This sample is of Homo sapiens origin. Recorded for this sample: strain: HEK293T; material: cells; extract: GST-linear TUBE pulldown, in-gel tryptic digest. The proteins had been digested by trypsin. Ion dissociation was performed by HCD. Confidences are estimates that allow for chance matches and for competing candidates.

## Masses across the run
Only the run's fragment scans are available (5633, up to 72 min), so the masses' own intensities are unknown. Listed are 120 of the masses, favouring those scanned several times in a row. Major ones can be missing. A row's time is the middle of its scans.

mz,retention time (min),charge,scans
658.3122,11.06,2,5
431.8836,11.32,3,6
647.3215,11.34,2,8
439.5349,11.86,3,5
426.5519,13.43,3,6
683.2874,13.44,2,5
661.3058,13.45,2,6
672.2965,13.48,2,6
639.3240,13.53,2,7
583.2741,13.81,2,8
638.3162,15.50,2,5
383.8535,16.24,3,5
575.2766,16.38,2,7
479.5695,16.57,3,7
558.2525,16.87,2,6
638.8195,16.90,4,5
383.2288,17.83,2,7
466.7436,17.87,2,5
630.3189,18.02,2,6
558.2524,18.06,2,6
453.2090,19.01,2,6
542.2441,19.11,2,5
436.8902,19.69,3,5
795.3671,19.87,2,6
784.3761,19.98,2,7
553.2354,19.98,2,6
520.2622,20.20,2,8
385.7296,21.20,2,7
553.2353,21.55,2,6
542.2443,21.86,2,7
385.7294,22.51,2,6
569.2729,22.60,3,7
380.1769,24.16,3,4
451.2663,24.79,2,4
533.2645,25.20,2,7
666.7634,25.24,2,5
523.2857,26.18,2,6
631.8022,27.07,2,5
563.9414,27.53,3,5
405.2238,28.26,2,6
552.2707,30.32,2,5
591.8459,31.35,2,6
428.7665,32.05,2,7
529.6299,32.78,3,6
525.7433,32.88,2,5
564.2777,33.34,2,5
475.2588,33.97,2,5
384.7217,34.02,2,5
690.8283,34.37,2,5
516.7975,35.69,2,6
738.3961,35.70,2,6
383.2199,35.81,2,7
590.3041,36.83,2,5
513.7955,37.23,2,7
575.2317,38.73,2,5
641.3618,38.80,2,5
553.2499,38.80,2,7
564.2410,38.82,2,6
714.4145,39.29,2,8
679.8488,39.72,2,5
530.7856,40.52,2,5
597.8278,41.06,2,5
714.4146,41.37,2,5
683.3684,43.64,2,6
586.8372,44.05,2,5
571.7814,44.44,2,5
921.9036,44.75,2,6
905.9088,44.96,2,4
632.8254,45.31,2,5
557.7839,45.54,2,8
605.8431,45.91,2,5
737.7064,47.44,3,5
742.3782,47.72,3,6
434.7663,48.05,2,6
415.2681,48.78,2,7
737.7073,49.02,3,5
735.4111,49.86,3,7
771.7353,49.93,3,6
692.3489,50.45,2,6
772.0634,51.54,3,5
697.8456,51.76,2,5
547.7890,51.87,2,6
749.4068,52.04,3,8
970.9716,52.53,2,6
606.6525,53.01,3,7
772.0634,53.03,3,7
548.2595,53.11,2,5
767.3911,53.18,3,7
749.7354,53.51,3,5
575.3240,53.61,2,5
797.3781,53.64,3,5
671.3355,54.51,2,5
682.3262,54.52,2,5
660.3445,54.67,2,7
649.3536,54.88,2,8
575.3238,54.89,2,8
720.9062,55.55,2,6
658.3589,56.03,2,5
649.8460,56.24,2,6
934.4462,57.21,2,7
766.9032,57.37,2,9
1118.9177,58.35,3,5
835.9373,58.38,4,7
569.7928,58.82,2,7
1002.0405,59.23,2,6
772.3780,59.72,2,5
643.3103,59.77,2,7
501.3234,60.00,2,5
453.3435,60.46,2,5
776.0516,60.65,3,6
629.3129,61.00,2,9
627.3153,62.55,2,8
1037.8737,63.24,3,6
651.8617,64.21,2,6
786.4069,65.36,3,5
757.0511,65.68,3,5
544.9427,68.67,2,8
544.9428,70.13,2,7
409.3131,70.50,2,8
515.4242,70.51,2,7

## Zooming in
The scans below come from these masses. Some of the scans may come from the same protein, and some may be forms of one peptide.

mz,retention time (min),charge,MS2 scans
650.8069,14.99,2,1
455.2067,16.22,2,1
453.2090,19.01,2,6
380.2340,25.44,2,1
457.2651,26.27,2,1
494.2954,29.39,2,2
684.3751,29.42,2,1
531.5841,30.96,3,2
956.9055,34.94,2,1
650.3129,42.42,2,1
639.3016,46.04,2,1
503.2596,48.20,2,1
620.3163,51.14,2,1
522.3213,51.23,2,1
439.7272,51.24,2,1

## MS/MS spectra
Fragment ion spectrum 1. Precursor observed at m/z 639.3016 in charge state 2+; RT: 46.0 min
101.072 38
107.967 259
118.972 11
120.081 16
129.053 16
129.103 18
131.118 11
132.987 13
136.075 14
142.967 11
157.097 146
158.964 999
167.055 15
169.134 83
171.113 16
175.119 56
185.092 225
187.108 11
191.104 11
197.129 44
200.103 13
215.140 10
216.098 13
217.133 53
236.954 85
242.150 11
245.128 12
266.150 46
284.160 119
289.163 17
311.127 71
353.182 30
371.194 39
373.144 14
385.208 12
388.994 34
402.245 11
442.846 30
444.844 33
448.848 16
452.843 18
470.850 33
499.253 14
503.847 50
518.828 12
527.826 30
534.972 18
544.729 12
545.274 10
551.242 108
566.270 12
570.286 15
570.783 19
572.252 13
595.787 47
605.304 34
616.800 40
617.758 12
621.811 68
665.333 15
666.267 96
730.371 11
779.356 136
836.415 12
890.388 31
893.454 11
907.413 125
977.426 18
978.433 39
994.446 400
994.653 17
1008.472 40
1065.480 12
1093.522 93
Best match: SPVSQLDC[+45.9877]LNR
Probability correct: 90%
Source protein: Transducin-like enhancer protein 1 (TLE1, Q04724) (or a close relative)
Fragment ions:
175.119,y1+
289.163,y2+
402.245,y3+
551.242,y4+
666.267,y5+
779.356,y6+
907.413,y7+
994.446,y8+
1093.522,y9+
595.787,y10++
185.092,b2+
284.160,b3+
371.194,b4+
499.253,b5+
890.388,y7-NH3+
977.426,y8-NH3+
266.150,b3-H2O+
353.182,b4-H2O+
157.097,a2+
169.134,internal PV-CO
187.108,internal VS
197.129,internal PV
216.098,internal SQ
242.150,internal QL
101.072,Q immonium

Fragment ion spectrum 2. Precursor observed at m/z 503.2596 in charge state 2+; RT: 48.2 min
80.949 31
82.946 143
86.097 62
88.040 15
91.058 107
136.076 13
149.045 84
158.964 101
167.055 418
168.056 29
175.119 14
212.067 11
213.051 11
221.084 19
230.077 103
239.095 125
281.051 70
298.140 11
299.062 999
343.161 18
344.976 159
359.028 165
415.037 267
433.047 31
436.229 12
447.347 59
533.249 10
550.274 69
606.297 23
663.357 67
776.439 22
Best match: DNLLNAW(kyn)R
Probability correct: 40%
Next best: something else 60%
Source protein: Transducin-like enhancer protein 1 (TLE1, Q04724) (or a close relative), if the peptide is right
Fragment ions:
175.119,y1+
436.229,y3+
550.274,y4+
663.357,y5+
776.439,y6+
230.077,b2+
343.161,b3+
533.249,y4-NH3+
212.067,b2-H2O+
213.051,b2-NH3+
88.040,a1+
86.097,L/I immonium

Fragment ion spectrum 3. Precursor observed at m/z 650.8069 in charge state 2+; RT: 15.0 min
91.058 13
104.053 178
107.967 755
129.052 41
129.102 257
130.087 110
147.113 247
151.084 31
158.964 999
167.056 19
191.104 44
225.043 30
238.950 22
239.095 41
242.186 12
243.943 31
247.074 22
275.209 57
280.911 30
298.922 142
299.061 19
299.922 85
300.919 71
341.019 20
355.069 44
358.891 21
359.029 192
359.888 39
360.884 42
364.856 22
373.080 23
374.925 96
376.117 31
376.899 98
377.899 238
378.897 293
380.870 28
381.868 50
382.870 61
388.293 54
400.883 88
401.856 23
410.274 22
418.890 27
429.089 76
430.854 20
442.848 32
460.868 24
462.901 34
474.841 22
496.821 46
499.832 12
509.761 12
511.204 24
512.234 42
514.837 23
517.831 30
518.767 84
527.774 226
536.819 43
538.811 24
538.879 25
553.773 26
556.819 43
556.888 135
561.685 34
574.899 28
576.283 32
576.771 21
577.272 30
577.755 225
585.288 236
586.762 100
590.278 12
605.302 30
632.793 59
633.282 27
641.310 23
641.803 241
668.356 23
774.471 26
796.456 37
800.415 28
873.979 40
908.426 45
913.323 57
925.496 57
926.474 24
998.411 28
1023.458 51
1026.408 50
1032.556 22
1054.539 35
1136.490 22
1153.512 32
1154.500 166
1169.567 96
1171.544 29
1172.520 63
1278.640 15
Best match: MPAMMAEELKK and a sodium ion in place of a proton (+21.982 Da), position not fixed by the fragments
Probability correct: 90%
Source protein: Isoform 3 of Myosin-7B (MYH7B, A7E2Y1-3)
Fragment ions:
147.113,y1+
275.209,y2+
388.293,y3+
668.356,y5+
1169.567,y10+
585.288,y10++
913.323,b8+
1026.408,b9+
1154.500,b10+
577.755,b10++
129.102,y1-H2O+
130.087,y1-NH3+
576.283,y10-H2O++
576.771,y10-NH3++
1136.490,b10-H2O+
998.411,a9+
641.803,precursor-H2O++
104.053,M immonium
577.272,y10-NH3++ 13C

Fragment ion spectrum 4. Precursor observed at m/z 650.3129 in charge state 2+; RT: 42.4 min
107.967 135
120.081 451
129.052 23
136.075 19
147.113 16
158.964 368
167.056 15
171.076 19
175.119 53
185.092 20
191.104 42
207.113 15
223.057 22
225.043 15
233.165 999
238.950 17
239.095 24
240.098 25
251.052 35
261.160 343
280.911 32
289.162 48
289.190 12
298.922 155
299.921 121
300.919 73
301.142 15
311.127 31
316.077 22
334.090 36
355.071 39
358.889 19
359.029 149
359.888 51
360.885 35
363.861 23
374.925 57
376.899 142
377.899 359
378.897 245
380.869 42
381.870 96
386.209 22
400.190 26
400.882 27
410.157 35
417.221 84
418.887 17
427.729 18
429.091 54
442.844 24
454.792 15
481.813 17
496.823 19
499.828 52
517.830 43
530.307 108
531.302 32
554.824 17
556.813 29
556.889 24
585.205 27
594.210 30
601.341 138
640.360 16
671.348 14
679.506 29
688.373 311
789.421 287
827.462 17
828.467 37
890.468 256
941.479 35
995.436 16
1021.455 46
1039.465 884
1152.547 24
Best match: FIC[+45.9877]TTSAIQNR
Probability correct: 90%
Source protein: ATP-citrate synthase (ACLY, P53396)
Fragment ions:
175.119,y1+
289.162,y2+
417.221,y3+
530.307,y4+
601.341,y5+
688.373,y6+
789.421,y7+
890.468,y8+
1039.465,y9+
1152.547,y10+
261.160,b2+
410.157,b3+
400.190,y3-NH3+
671.348,y6-NH3+
386.209,y7-H2O++
1021.455,y9-H2O+
233.165,a2+
223.057,internal C[+45.9877]T-CO
251.052,internal C[+45.9877]T
120.081,F immonium

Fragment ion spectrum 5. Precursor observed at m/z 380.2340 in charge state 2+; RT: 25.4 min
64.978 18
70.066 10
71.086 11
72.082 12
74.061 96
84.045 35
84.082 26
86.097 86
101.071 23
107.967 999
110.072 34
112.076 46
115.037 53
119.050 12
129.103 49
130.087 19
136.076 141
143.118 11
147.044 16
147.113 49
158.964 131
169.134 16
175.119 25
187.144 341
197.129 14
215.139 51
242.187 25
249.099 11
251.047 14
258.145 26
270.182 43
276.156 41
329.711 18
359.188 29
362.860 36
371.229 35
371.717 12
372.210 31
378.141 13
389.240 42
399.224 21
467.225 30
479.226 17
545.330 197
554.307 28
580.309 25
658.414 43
Best match: TLGVLEK
Probability correct: 99%
Source protein: G2/M phase-specific E3 ubiquitin-protein ligase (G2E3, Q7L622)
Fragment ions:
147.113,y1+
276.156,y2+
389.240,y3+
545.330,y5+
658.414,y6+
329.711,y6++
215.139,b2+
371.229,b4+
129.103,y1-H2O+
130.087,y1-NH3+
258.145,y2-H2O+
372.210,y3-NH3+
197.129,b2-H2O+
74.061,a1+
187.144,a2+
270.182,internal LGV
399.224,internal GVLE
72.082,V immonium
84.045,E-H2O immonium
84.082,K-NH3 immonium
86.097,L/I immonium

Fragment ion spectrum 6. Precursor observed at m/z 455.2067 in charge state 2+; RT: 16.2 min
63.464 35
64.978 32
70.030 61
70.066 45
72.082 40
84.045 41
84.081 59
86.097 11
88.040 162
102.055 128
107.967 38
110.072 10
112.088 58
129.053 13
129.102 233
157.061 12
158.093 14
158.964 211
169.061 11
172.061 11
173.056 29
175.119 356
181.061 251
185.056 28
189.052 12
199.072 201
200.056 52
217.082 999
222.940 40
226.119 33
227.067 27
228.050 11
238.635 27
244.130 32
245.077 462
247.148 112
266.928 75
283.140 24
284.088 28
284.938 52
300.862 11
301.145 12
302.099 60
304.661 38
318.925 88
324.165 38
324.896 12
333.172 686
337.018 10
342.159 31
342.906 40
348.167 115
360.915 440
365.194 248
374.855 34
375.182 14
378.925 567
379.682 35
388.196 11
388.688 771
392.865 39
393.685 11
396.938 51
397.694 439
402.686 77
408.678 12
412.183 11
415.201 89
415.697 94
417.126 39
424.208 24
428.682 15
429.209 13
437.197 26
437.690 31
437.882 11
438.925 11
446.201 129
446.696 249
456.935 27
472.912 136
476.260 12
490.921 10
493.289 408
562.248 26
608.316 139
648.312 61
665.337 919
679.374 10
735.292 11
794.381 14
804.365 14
Best match: DEGDKW(kyn)R
Probability correct: 90%
Source protein: Glutathione S-transferase class-mu 26 kDa isozyme (P08515, Schistosoma japonicum)
Fragment ions:
175.119,y1+
365.194,y2+
493.289,y3+
608.316,y4+
304.661,y4++
665.337,y5+
333.172,y5++
794.381,y6+
397.694,y6++
245.077,b2+
302.099,b3+
417.126,b4+
735.292,b6+
158.093,y1-NH3+
348.167,y2-NH3+
476.260,y3-NH3+
648.312,y5-NH3+
324.165,y5-H2O++
388.688,y6-H2O++
227.067,b2-H2O+
284.088,b3-H2O+
88.040,a1+
217.082,a2+
446.201,precursor-H2O++
446.696,precursor-NH3++
173.056,internal GD
244.130,internal DK
84.045,E-H2O immonium
84.081,K-NH3 immonium
102.055,E immonium
112.088,R-NH3 immonium

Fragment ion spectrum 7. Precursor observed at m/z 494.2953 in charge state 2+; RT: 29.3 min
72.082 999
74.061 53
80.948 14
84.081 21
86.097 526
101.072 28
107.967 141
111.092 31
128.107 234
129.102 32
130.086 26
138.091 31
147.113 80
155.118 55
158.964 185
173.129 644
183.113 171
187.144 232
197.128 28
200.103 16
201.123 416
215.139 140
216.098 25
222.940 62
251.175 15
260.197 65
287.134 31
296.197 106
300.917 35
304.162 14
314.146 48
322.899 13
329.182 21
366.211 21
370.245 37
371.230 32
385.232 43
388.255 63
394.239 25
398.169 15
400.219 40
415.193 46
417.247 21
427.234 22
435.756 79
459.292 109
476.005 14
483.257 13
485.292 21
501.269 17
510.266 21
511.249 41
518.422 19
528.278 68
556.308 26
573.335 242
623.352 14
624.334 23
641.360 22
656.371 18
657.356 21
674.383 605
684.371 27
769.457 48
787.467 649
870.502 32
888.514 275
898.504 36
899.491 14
Best match: VTLTK(gg)SPK
Probability correct: 90%
Source protein: Mitogen-activated protein kinase kinase kinase kinase 1 (MAP4K1, Q92918)
Fragment ions:
147.113,y1+
573.335,y4+
674.383,y5+
787.467,y6+
394.239,y6++
888.514,y7+
201.123,b2+
129.102,y1-H2O+
130.086,y1-NH3+
556.308,y4-NH3+
656.371,y5-H2O+
657.356,y5-NH3+
329.182,y5-NH3++
769.457,y6-H2O+
385.232,y6-H2O++
870.502,y7-H2O+
435.756,y7-H2O++
183.113,b2-H2O+
296.197,b3-H2O+
173.129,a2+
485.292,precursor-H2O++
187.144,internal TL-CO
197.128,internal TL-H2O
215.139,internal TL
528.278,internal TK(gg)SP
72.082,V immonium
74.061,T immonium
84.081,K-NH3 immonium
86.097,L/I immonium

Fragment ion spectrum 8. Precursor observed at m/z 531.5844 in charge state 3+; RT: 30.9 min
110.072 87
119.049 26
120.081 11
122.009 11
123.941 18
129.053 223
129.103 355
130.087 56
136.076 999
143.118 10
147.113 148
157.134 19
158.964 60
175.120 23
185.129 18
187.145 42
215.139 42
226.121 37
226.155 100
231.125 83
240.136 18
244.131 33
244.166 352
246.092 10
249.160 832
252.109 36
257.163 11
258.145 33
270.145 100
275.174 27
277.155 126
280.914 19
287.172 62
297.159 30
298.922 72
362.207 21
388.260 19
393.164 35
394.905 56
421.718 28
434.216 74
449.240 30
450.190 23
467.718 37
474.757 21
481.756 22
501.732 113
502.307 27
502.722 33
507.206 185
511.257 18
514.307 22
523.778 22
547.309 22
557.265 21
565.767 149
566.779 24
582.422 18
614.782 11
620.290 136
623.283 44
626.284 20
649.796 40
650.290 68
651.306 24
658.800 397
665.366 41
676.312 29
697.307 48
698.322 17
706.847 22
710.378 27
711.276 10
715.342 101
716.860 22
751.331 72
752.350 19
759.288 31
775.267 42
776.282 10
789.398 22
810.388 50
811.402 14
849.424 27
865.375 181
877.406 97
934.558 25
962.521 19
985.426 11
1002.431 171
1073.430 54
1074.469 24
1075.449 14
Best match: YIADKHNMLGGC[+45.9877]PK
Probability correct: 90%
Source protein: Glutathione S-transferase class-mu 26 kDa isozyme (P08515, Schistosoma japonicum)
Fragment ions:
147.113,y1+
244.166,y2+
393.164,y3+
507.206,y5+
620.290,y6+
751.331,y7+
865.375,y8+
1002.431,y9+
565.767,y10++
623.283,y11++
658.800,y12++
715.342,y13++
277.155,b2+
129.103,y1-H2O+
130.087,y1-NH3+
226.155,y2-H2O+
649.796,y12-H2O++
650.290,y12-NH3++
249.160,a2+
157.134,internal IA-CO
185.129,internal IA
244.131,internal DK
246.092,internal NM
252.109,internal HN
110.072,H immonium
136.076,Y immonium

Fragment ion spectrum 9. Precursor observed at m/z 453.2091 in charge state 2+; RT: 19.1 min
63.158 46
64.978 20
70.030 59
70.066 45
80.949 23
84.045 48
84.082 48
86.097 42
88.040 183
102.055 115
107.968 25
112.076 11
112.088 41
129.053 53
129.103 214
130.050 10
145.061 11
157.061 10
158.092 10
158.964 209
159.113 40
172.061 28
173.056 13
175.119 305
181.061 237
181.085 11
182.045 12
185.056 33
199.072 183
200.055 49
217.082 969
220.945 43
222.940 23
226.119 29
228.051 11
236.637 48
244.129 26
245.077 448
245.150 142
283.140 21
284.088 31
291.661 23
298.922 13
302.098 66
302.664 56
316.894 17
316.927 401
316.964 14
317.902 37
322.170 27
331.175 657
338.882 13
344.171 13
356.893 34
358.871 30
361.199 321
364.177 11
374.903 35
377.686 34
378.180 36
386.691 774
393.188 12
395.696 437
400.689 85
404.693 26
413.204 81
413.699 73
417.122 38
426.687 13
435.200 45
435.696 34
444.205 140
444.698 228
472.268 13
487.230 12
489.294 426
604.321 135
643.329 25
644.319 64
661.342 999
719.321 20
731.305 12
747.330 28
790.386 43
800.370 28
Relative to scan 6, this peptide measures about 4.00 Da lighter. The peaks in common include scan 6's b2+, b3+, b4+ and y1+. Moved by the same mass, divided by the ion's charge: scan 6's b6+ to 731.305, y2+ to 361.199, y3+ to 489.294, y4+ to 604.321, y4++ to 302.664.
Best match: DEGDKWR
Probability correct: 99%
Source protein: Glutathione S-transferase class-mu 26 kDa isozyme (P08515, Schistosoma japonicum)
Fragment ions:
175.119,y1+
361.199,y2+
489.294,y3+
604.321,y4+
302.664,y4++
661.342,y5+
331.175,y5++
790.386,y6+
395.696,y6++
245.077,b2+
302.098,b3+
417.122,b4+
731.305,b6+
158.092,y1-NH3+
344.171,y2-NH3+
472.268,y3-NH3+
643.329,y5-H2O+
644.319,y5-NH3+
322.170,y5-H2O++
386.691,y6-H2O++
284.088,b3-H2O+
88.040,a1+
217.082,a2+
444.205,precursor-H2O++
444.698,precursor-NH3++
145.061,internal GD-CO
173.056,internal GD
244.129,internal DK
487.230,internal GDKW
84.045,E-H2O immonium
84.082,K-NH3 immonium
102.055,E immonium
112.088,R-NH3 immonium

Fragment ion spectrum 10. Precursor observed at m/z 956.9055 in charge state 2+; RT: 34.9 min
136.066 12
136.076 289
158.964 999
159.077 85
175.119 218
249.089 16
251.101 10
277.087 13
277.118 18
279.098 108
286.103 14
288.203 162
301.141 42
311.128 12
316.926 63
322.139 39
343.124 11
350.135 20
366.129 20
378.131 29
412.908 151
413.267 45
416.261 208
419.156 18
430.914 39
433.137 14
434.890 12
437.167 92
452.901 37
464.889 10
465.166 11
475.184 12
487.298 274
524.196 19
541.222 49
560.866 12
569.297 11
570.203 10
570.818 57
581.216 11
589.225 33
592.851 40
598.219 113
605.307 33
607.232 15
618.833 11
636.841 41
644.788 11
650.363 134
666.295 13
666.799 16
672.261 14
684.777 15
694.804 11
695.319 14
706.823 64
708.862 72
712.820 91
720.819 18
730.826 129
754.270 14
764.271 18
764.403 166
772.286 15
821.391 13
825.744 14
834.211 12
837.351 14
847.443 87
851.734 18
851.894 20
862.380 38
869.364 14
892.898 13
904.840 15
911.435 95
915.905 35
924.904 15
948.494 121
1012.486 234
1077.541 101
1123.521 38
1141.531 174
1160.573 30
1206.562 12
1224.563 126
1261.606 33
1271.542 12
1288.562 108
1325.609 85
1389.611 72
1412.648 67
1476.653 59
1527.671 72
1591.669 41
Best match: SAYDSTM(ox)ETM(ox)NYAQIR
Probability correct: 99%
Source protein: ATP-citrate synthase (ACLY, P53396)
Fragment ions:
175.119,y1+
288.203,y2+
416.261,y3+
487.298,y4+
650.363,y5+
764.403,y6+
911.435,y7+
1012.486,y8+
1141.531,y9+
1288.562,y10+
644.788,y10++
1389.611,y11+
1476.653,y12+
1591.669,y13+
159.077,b2+
322.139,b3+
437.167,b4+
524.196,b5+
772.286,b7+
847.443,y7-CH4SO+
948.494,y8-CH4SO+
1123.521,y9-H2O+
1224.563,y10-CH4SO+
1271.542,y10-NH3+
1325.609,y11-CH4SO+
1412.648,y12-CH4SO+
1527.671,y13-CH4SO+
869.364,y14-NH3++
419.156,b4-H2O+
607.232,b6-H2O+
754.270,b7-H2O+
924.904,precursor-CH4SO++
249.089,internal TM(ox)
251.101,internal YD-CO
277.087,internal M(ox)E
279.098,internal YD
350.135,internal AYD
366.129,internal YDS
378.131,internal TM(ox)E
465.166,internal STM(ox)E
136.076,Y immonium

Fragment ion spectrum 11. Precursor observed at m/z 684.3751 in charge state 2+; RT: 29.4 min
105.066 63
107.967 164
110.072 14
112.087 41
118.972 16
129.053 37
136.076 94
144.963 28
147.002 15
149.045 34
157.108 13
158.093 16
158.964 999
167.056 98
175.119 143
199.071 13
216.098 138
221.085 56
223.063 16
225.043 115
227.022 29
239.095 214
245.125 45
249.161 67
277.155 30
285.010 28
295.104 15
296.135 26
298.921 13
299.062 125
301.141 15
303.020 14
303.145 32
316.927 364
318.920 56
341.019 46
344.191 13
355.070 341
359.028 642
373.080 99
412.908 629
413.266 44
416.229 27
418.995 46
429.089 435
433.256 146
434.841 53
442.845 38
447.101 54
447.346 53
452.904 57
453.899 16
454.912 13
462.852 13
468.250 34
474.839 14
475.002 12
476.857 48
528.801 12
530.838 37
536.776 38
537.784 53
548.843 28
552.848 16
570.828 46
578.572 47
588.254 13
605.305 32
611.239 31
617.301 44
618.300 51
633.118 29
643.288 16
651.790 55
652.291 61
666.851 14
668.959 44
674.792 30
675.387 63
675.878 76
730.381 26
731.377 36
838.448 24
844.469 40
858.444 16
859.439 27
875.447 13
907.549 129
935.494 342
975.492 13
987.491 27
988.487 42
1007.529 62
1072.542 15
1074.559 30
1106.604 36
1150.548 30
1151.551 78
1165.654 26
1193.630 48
Best match: LYRPGSVAYVSR
Probability correct: 99%
Source protein: ATP-citrate synthase (ACLY, P53396)
Fragment ions:
175.119,y1+
838.448,y8+
935.494,y9+
468.250,y9++
277.155,b2+
433.256,b3+
844.469,b8+
1007.529,b9+
1106.604,b10+
1193.630,b11+
157.108,y1-H2O+
158.093,y1-NH3+
245.125,y2-NH3+
344.191,y3-NH3+
1074.559,y10-NH3+
537.784,y10-NH3++
416.229,b3-NH3+
249.161,a2+
112.087,R-NH3 immonium
136.076,Y immonium

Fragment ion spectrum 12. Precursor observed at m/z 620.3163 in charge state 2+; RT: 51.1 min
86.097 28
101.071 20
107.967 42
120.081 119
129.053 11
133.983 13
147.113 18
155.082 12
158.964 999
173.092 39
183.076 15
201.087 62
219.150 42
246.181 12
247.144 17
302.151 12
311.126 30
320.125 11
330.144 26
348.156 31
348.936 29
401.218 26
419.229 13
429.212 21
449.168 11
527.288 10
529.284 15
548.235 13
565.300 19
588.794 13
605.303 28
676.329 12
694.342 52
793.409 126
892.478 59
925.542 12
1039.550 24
Best match: EAFVVEEW(kyn)VK
Probability correct: 90%
Source protein: Coatomer subunit beta' (COPB2, P35606)
Fragment ions:
147.113,y1+
246.181,y2+
565.300,y4+
694.342,y5+
793.409,y6+
892.478,y7+
1039.550,y8+
201.087,b2+
348.156,b3+
419.229,y3-NH3+
676.329,y5-H2O+
183.076,b2-H2O+
330.144,b3-H2O+
429.212,b4-H2O+
173.092,a2+
449.168,internal EEW(kyn)
548.235,internal VEEW(kyn)
120.081,F immonium

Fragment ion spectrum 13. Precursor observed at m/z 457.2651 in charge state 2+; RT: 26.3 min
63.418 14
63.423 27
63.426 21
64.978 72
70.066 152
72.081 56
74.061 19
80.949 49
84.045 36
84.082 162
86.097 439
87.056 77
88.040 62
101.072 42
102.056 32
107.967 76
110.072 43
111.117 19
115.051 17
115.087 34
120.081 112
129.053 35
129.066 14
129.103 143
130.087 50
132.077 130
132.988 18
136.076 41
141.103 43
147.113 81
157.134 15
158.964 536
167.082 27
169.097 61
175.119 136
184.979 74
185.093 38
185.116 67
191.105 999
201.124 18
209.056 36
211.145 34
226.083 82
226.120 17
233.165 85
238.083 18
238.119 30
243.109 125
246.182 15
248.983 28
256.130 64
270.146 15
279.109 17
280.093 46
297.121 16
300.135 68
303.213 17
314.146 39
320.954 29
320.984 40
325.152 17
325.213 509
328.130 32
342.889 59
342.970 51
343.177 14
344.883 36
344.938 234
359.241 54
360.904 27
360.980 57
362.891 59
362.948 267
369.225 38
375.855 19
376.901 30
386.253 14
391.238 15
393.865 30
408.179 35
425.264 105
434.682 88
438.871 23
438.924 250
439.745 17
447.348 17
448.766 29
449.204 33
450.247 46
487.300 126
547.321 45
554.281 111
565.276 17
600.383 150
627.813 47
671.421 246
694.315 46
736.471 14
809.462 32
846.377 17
Best match: NQAIQALR
Probability correct: 98%
Source protein: Ubiquitin carboxyl-terminal hydrolase 13 (USP13, Q92995)
Fragment ions:
175.119,y1+
359.241,y3+
487.300,y4+
600.383,y5+
671.421,y6+
243.109,b2+
314.146,b3+
226.083,b2-NH3+
297.121,b3-NH3+
87.056,a1+
84.045,Q-NH3 immonium
86.097,L/I immonium
101.072,Q immonium

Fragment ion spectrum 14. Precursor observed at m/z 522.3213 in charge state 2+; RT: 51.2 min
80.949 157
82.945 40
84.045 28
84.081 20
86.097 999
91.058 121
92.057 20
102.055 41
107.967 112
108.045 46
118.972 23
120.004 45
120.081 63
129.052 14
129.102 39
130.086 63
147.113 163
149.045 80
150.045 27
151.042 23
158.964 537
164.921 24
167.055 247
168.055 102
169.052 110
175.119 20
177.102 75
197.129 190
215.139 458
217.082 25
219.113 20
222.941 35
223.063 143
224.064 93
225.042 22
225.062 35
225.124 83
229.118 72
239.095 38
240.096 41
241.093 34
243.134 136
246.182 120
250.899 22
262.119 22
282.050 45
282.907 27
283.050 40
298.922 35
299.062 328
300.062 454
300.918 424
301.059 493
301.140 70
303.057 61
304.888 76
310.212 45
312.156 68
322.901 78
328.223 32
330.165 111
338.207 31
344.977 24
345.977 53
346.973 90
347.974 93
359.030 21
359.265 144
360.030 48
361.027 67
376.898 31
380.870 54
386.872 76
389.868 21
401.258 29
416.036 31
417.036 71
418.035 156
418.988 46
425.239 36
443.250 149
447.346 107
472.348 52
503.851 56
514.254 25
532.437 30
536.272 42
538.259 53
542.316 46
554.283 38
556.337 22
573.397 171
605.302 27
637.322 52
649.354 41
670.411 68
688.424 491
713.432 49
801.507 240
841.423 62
Best match: ELIDTILVK
Probability correct: 99%
Source protein: Baculoviral IAP repeat-containing protein 2 (BIRC2, Q13490) (or a close relative)
Fragment ions:
147.113,y1+
246.182,y2+
359.265,y3+
472.348,y4+
573.397,y5+
688.424,y6+
801.507,y7+
401.258,y7++
243.134,b2+
129.102,y1-H2O+
130.086,y1-NH3+
670.411,y6-H2O+
225.124,b2-H2O+
338.207,b3-H2O+
554.283,b5-H2O+
102.055,a1+
215.139,a2+
328.223,a3+
312.156,internal IDT-H2O
330.165,internal IDT
443.250,internal LIDT
84.045,E-H2O immonium
84.081,K-NH3 immonium
86.097,L/I immonium

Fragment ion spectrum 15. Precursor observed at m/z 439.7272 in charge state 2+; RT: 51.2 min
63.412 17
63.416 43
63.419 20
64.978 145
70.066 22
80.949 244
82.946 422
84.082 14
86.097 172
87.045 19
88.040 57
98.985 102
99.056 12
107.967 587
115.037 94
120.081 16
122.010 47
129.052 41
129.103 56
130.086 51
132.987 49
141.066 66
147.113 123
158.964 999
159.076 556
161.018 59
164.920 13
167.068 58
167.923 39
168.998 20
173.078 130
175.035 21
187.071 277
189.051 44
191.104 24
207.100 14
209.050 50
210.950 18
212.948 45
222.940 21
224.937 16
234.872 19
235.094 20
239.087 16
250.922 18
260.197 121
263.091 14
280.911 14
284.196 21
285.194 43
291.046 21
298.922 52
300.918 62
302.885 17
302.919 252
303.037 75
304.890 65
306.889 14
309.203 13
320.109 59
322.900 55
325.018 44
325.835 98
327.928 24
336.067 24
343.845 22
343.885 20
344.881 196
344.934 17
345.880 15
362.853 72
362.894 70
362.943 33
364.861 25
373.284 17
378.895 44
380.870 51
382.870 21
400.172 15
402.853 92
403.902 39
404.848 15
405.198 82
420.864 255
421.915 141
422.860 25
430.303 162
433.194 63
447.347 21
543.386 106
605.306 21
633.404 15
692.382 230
Best match: DAC[+45.9877]LGIIK
Probability correct: 90%
Source protein: Ubiquitin-protein ligase E3C (UBE3C, Q15386)
Fragment ions:
147.113,y1+
260.197,y2+
373.284,y3+
430.303,y4+
543.386,y5+
692.382,y6+
187.071,b2+
336.067,b3+
129.103,y1-H2O+
130.086,y1-NH3+
88.040,a1+
159.076,a2+
284.196,internal LGI
320.109,internal C[+45.9877]LG
433.194,internal C[+45.9877]LGI
84.082,K-NH3 immonium
86.097,L/I immonium

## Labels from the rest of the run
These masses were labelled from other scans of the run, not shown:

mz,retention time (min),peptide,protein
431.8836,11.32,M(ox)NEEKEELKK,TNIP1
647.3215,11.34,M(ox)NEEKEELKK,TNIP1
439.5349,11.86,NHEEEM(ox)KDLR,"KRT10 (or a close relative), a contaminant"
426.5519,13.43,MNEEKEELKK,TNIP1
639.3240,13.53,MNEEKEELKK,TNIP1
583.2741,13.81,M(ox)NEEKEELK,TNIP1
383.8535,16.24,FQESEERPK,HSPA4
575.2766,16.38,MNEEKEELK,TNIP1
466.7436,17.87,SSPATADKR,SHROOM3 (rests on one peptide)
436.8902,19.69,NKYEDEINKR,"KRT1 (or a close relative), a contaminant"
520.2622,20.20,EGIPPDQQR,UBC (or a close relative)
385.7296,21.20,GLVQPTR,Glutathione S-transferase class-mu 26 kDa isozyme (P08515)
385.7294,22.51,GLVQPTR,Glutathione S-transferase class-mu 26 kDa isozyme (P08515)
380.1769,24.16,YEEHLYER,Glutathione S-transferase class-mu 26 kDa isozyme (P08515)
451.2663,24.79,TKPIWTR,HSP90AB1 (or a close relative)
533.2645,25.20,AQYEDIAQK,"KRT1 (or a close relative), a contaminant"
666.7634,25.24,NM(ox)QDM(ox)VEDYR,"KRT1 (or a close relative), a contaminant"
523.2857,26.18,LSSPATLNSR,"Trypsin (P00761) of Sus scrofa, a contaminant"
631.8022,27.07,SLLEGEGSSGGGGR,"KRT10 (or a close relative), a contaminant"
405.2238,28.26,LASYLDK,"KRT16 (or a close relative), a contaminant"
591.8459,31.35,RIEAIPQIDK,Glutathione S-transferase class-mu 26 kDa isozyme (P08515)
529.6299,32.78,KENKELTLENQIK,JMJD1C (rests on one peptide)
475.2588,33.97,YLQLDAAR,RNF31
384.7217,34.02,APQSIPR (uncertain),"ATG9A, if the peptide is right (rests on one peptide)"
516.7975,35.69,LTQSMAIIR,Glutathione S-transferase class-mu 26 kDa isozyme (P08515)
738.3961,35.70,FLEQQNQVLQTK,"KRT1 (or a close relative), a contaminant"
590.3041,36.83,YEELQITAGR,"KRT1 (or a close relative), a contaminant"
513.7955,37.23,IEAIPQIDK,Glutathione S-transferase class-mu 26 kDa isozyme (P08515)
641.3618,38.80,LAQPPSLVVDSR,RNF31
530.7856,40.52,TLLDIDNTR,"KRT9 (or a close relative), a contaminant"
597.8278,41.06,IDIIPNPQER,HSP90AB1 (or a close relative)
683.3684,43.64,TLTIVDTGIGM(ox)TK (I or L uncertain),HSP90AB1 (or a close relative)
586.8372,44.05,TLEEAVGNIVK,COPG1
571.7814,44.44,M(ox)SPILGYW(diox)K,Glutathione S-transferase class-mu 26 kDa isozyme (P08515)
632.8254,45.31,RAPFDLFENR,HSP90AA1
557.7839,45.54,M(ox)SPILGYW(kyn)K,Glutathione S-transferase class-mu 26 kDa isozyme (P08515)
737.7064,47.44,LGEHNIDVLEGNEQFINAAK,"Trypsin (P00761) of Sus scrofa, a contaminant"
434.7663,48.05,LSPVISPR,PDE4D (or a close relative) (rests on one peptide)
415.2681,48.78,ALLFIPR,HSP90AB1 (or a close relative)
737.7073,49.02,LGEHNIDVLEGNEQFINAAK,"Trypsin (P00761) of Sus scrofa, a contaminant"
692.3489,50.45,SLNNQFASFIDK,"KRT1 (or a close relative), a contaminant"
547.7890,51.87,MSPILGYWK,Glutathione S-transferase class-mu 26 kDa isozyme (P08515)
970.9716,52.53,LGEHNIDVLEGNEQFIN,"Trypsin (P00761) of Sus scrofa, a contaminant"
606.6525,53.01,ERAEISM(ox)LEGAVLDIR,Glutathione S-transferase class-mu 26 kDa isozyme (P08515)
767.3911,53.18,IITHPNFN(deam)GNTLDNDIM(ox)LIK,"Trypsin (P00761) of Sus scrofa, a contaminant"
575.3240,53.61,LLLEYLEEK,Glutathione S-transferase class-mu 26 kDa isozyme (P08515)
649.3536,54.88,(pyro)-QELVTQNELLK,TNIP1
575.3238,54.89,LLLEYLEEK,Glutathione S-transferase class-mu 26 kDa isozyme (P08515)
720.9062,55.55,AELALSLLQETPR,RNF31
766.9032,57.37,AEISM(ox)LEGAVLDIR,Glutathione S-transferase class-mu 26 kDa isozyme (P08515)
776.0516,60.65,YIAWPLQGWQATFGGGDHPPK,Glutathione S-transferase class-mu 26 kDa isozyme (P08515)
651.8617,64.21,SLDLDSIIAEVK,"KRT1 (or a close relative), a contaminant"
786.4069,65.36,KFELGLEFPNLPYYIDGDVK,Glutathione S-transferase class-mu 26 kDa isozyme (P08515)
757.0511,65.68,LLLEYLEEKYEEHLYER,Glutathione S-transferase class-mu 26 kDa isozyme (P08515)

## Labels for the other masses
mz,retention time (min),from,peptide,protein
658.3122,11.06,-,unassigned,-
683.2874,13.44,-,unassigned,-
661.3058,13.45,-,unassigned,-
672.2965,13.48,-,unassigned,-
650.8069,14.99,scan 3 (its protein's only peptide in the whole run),"MPAMMAEELKK plus a sodium ion in place of a proton (+21.982 Da), site not determined",MYH7B (rests on one peptide)
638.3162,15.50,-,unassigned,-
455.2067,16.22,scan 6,DEGDKW(kyn)R,Glutathione S-transferase class-mu 26 kDa isozyme (P08515)
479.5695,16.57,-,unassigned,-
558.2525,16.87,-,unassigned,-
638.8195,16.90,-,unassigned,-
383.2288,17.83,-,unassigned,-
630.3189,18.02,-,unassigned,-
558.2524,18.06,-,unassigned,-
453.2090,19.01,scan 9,DEGDKWR,Glutathione S-transferase class-mu 26 kDa isozyme (P08515)
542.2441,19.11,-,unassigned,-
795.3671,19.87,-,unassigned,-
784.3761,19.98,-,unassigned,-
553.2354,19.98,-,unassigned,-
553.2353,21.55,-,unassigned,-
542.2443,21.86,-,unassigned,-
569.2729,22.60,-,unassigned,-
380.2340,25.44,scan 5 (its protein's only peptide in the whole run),TLGVLEK,G2E3 (rests on one peptide)
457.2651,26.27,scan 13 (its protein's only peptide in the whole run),NQAIQALR,USP13 (rests on one peptide)
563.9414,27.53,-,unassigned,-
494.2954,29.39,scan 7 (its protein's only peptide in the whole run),VTLTK(gg)SPK,MAP4K1 (rests on one peptide)
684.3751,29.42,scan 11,LYRPGSVAYVSR,ACLY
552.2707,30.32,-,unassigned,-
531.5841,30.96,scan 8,YIADKHNMLGGC[+45.9877]PK,Glutathione S-transferase class-mu 26 kDa isozyme (P08515)
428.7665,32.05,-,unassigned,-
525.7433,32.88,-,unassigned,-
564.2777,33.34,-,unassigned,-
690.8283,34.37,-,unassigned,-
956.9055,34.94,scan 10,SAYDSTM(ox)ETM(ox)NYAQIR,ACLY
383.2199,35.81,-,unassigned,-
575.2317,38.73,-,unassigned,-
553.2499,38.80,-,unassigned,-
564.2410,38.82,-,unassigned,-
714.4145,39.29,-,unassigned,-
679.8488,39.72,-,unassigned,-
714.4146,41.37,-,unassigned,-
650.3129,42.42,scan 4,FIC[+45.9877]TTSAIQNR,ACLY
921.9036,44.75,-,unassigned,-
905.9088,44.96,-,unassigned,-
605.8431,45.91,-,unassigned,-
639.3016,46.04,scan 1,SPVSQLDC[+45.9877]LNR,TLE1 (or a close relative)
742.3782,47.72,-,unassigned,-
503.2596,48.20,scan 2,DNLLNAW(kyn)R (only a guess),"TLE1 (or a close relative), if the peptide is right"
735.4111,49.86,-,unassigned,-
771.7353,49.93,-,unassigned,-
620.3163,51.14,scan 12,EAFVVEEW(kyn)VK,COPB2
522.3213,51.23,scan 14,ELIDTILVK,BIRC2 (or a close relative)
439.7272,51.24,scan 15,DAC[+45.9877]LGIIK,UBE3C
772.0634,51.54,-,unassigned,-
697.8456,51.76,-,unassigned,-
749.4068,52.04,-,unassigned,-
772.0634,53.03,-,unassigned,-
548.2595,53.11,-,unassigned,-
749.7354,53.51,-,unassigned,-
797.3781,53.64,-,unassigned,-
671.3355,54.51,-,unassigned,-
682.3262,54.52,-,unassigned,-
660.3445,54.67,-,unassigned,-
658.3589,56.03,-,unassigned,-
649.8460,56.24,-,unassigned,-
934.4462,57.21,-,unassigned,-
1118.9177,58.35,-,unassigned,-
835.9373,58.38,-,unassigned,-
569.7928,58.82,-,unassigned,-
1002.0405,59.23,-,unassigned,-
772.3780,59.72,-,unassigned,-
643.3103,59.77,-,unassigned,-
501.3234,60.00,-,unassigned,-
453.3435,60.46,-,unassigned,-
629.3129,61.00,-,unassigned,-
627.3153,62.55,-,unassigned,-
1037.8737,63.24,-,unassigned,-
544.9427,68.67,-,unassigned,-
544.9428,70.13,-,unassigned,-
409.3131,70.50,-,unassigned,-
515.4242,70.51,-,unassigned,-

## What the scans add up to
- Scans 4, 10 and 11: 3 peptides of ATP-citrate synthase (ACLY, P53396). These scans cover residues 18-28, 577-592 and 651-662 of its 1101 residues.
- Scans 6, 8 and 9: 2 peptides of Glutathione S-transferase class-mu 26 kDa isozyme (P08515, Schistosoma japonicum). These scans cover residues 36-42 and 74-87 of its 218 residues.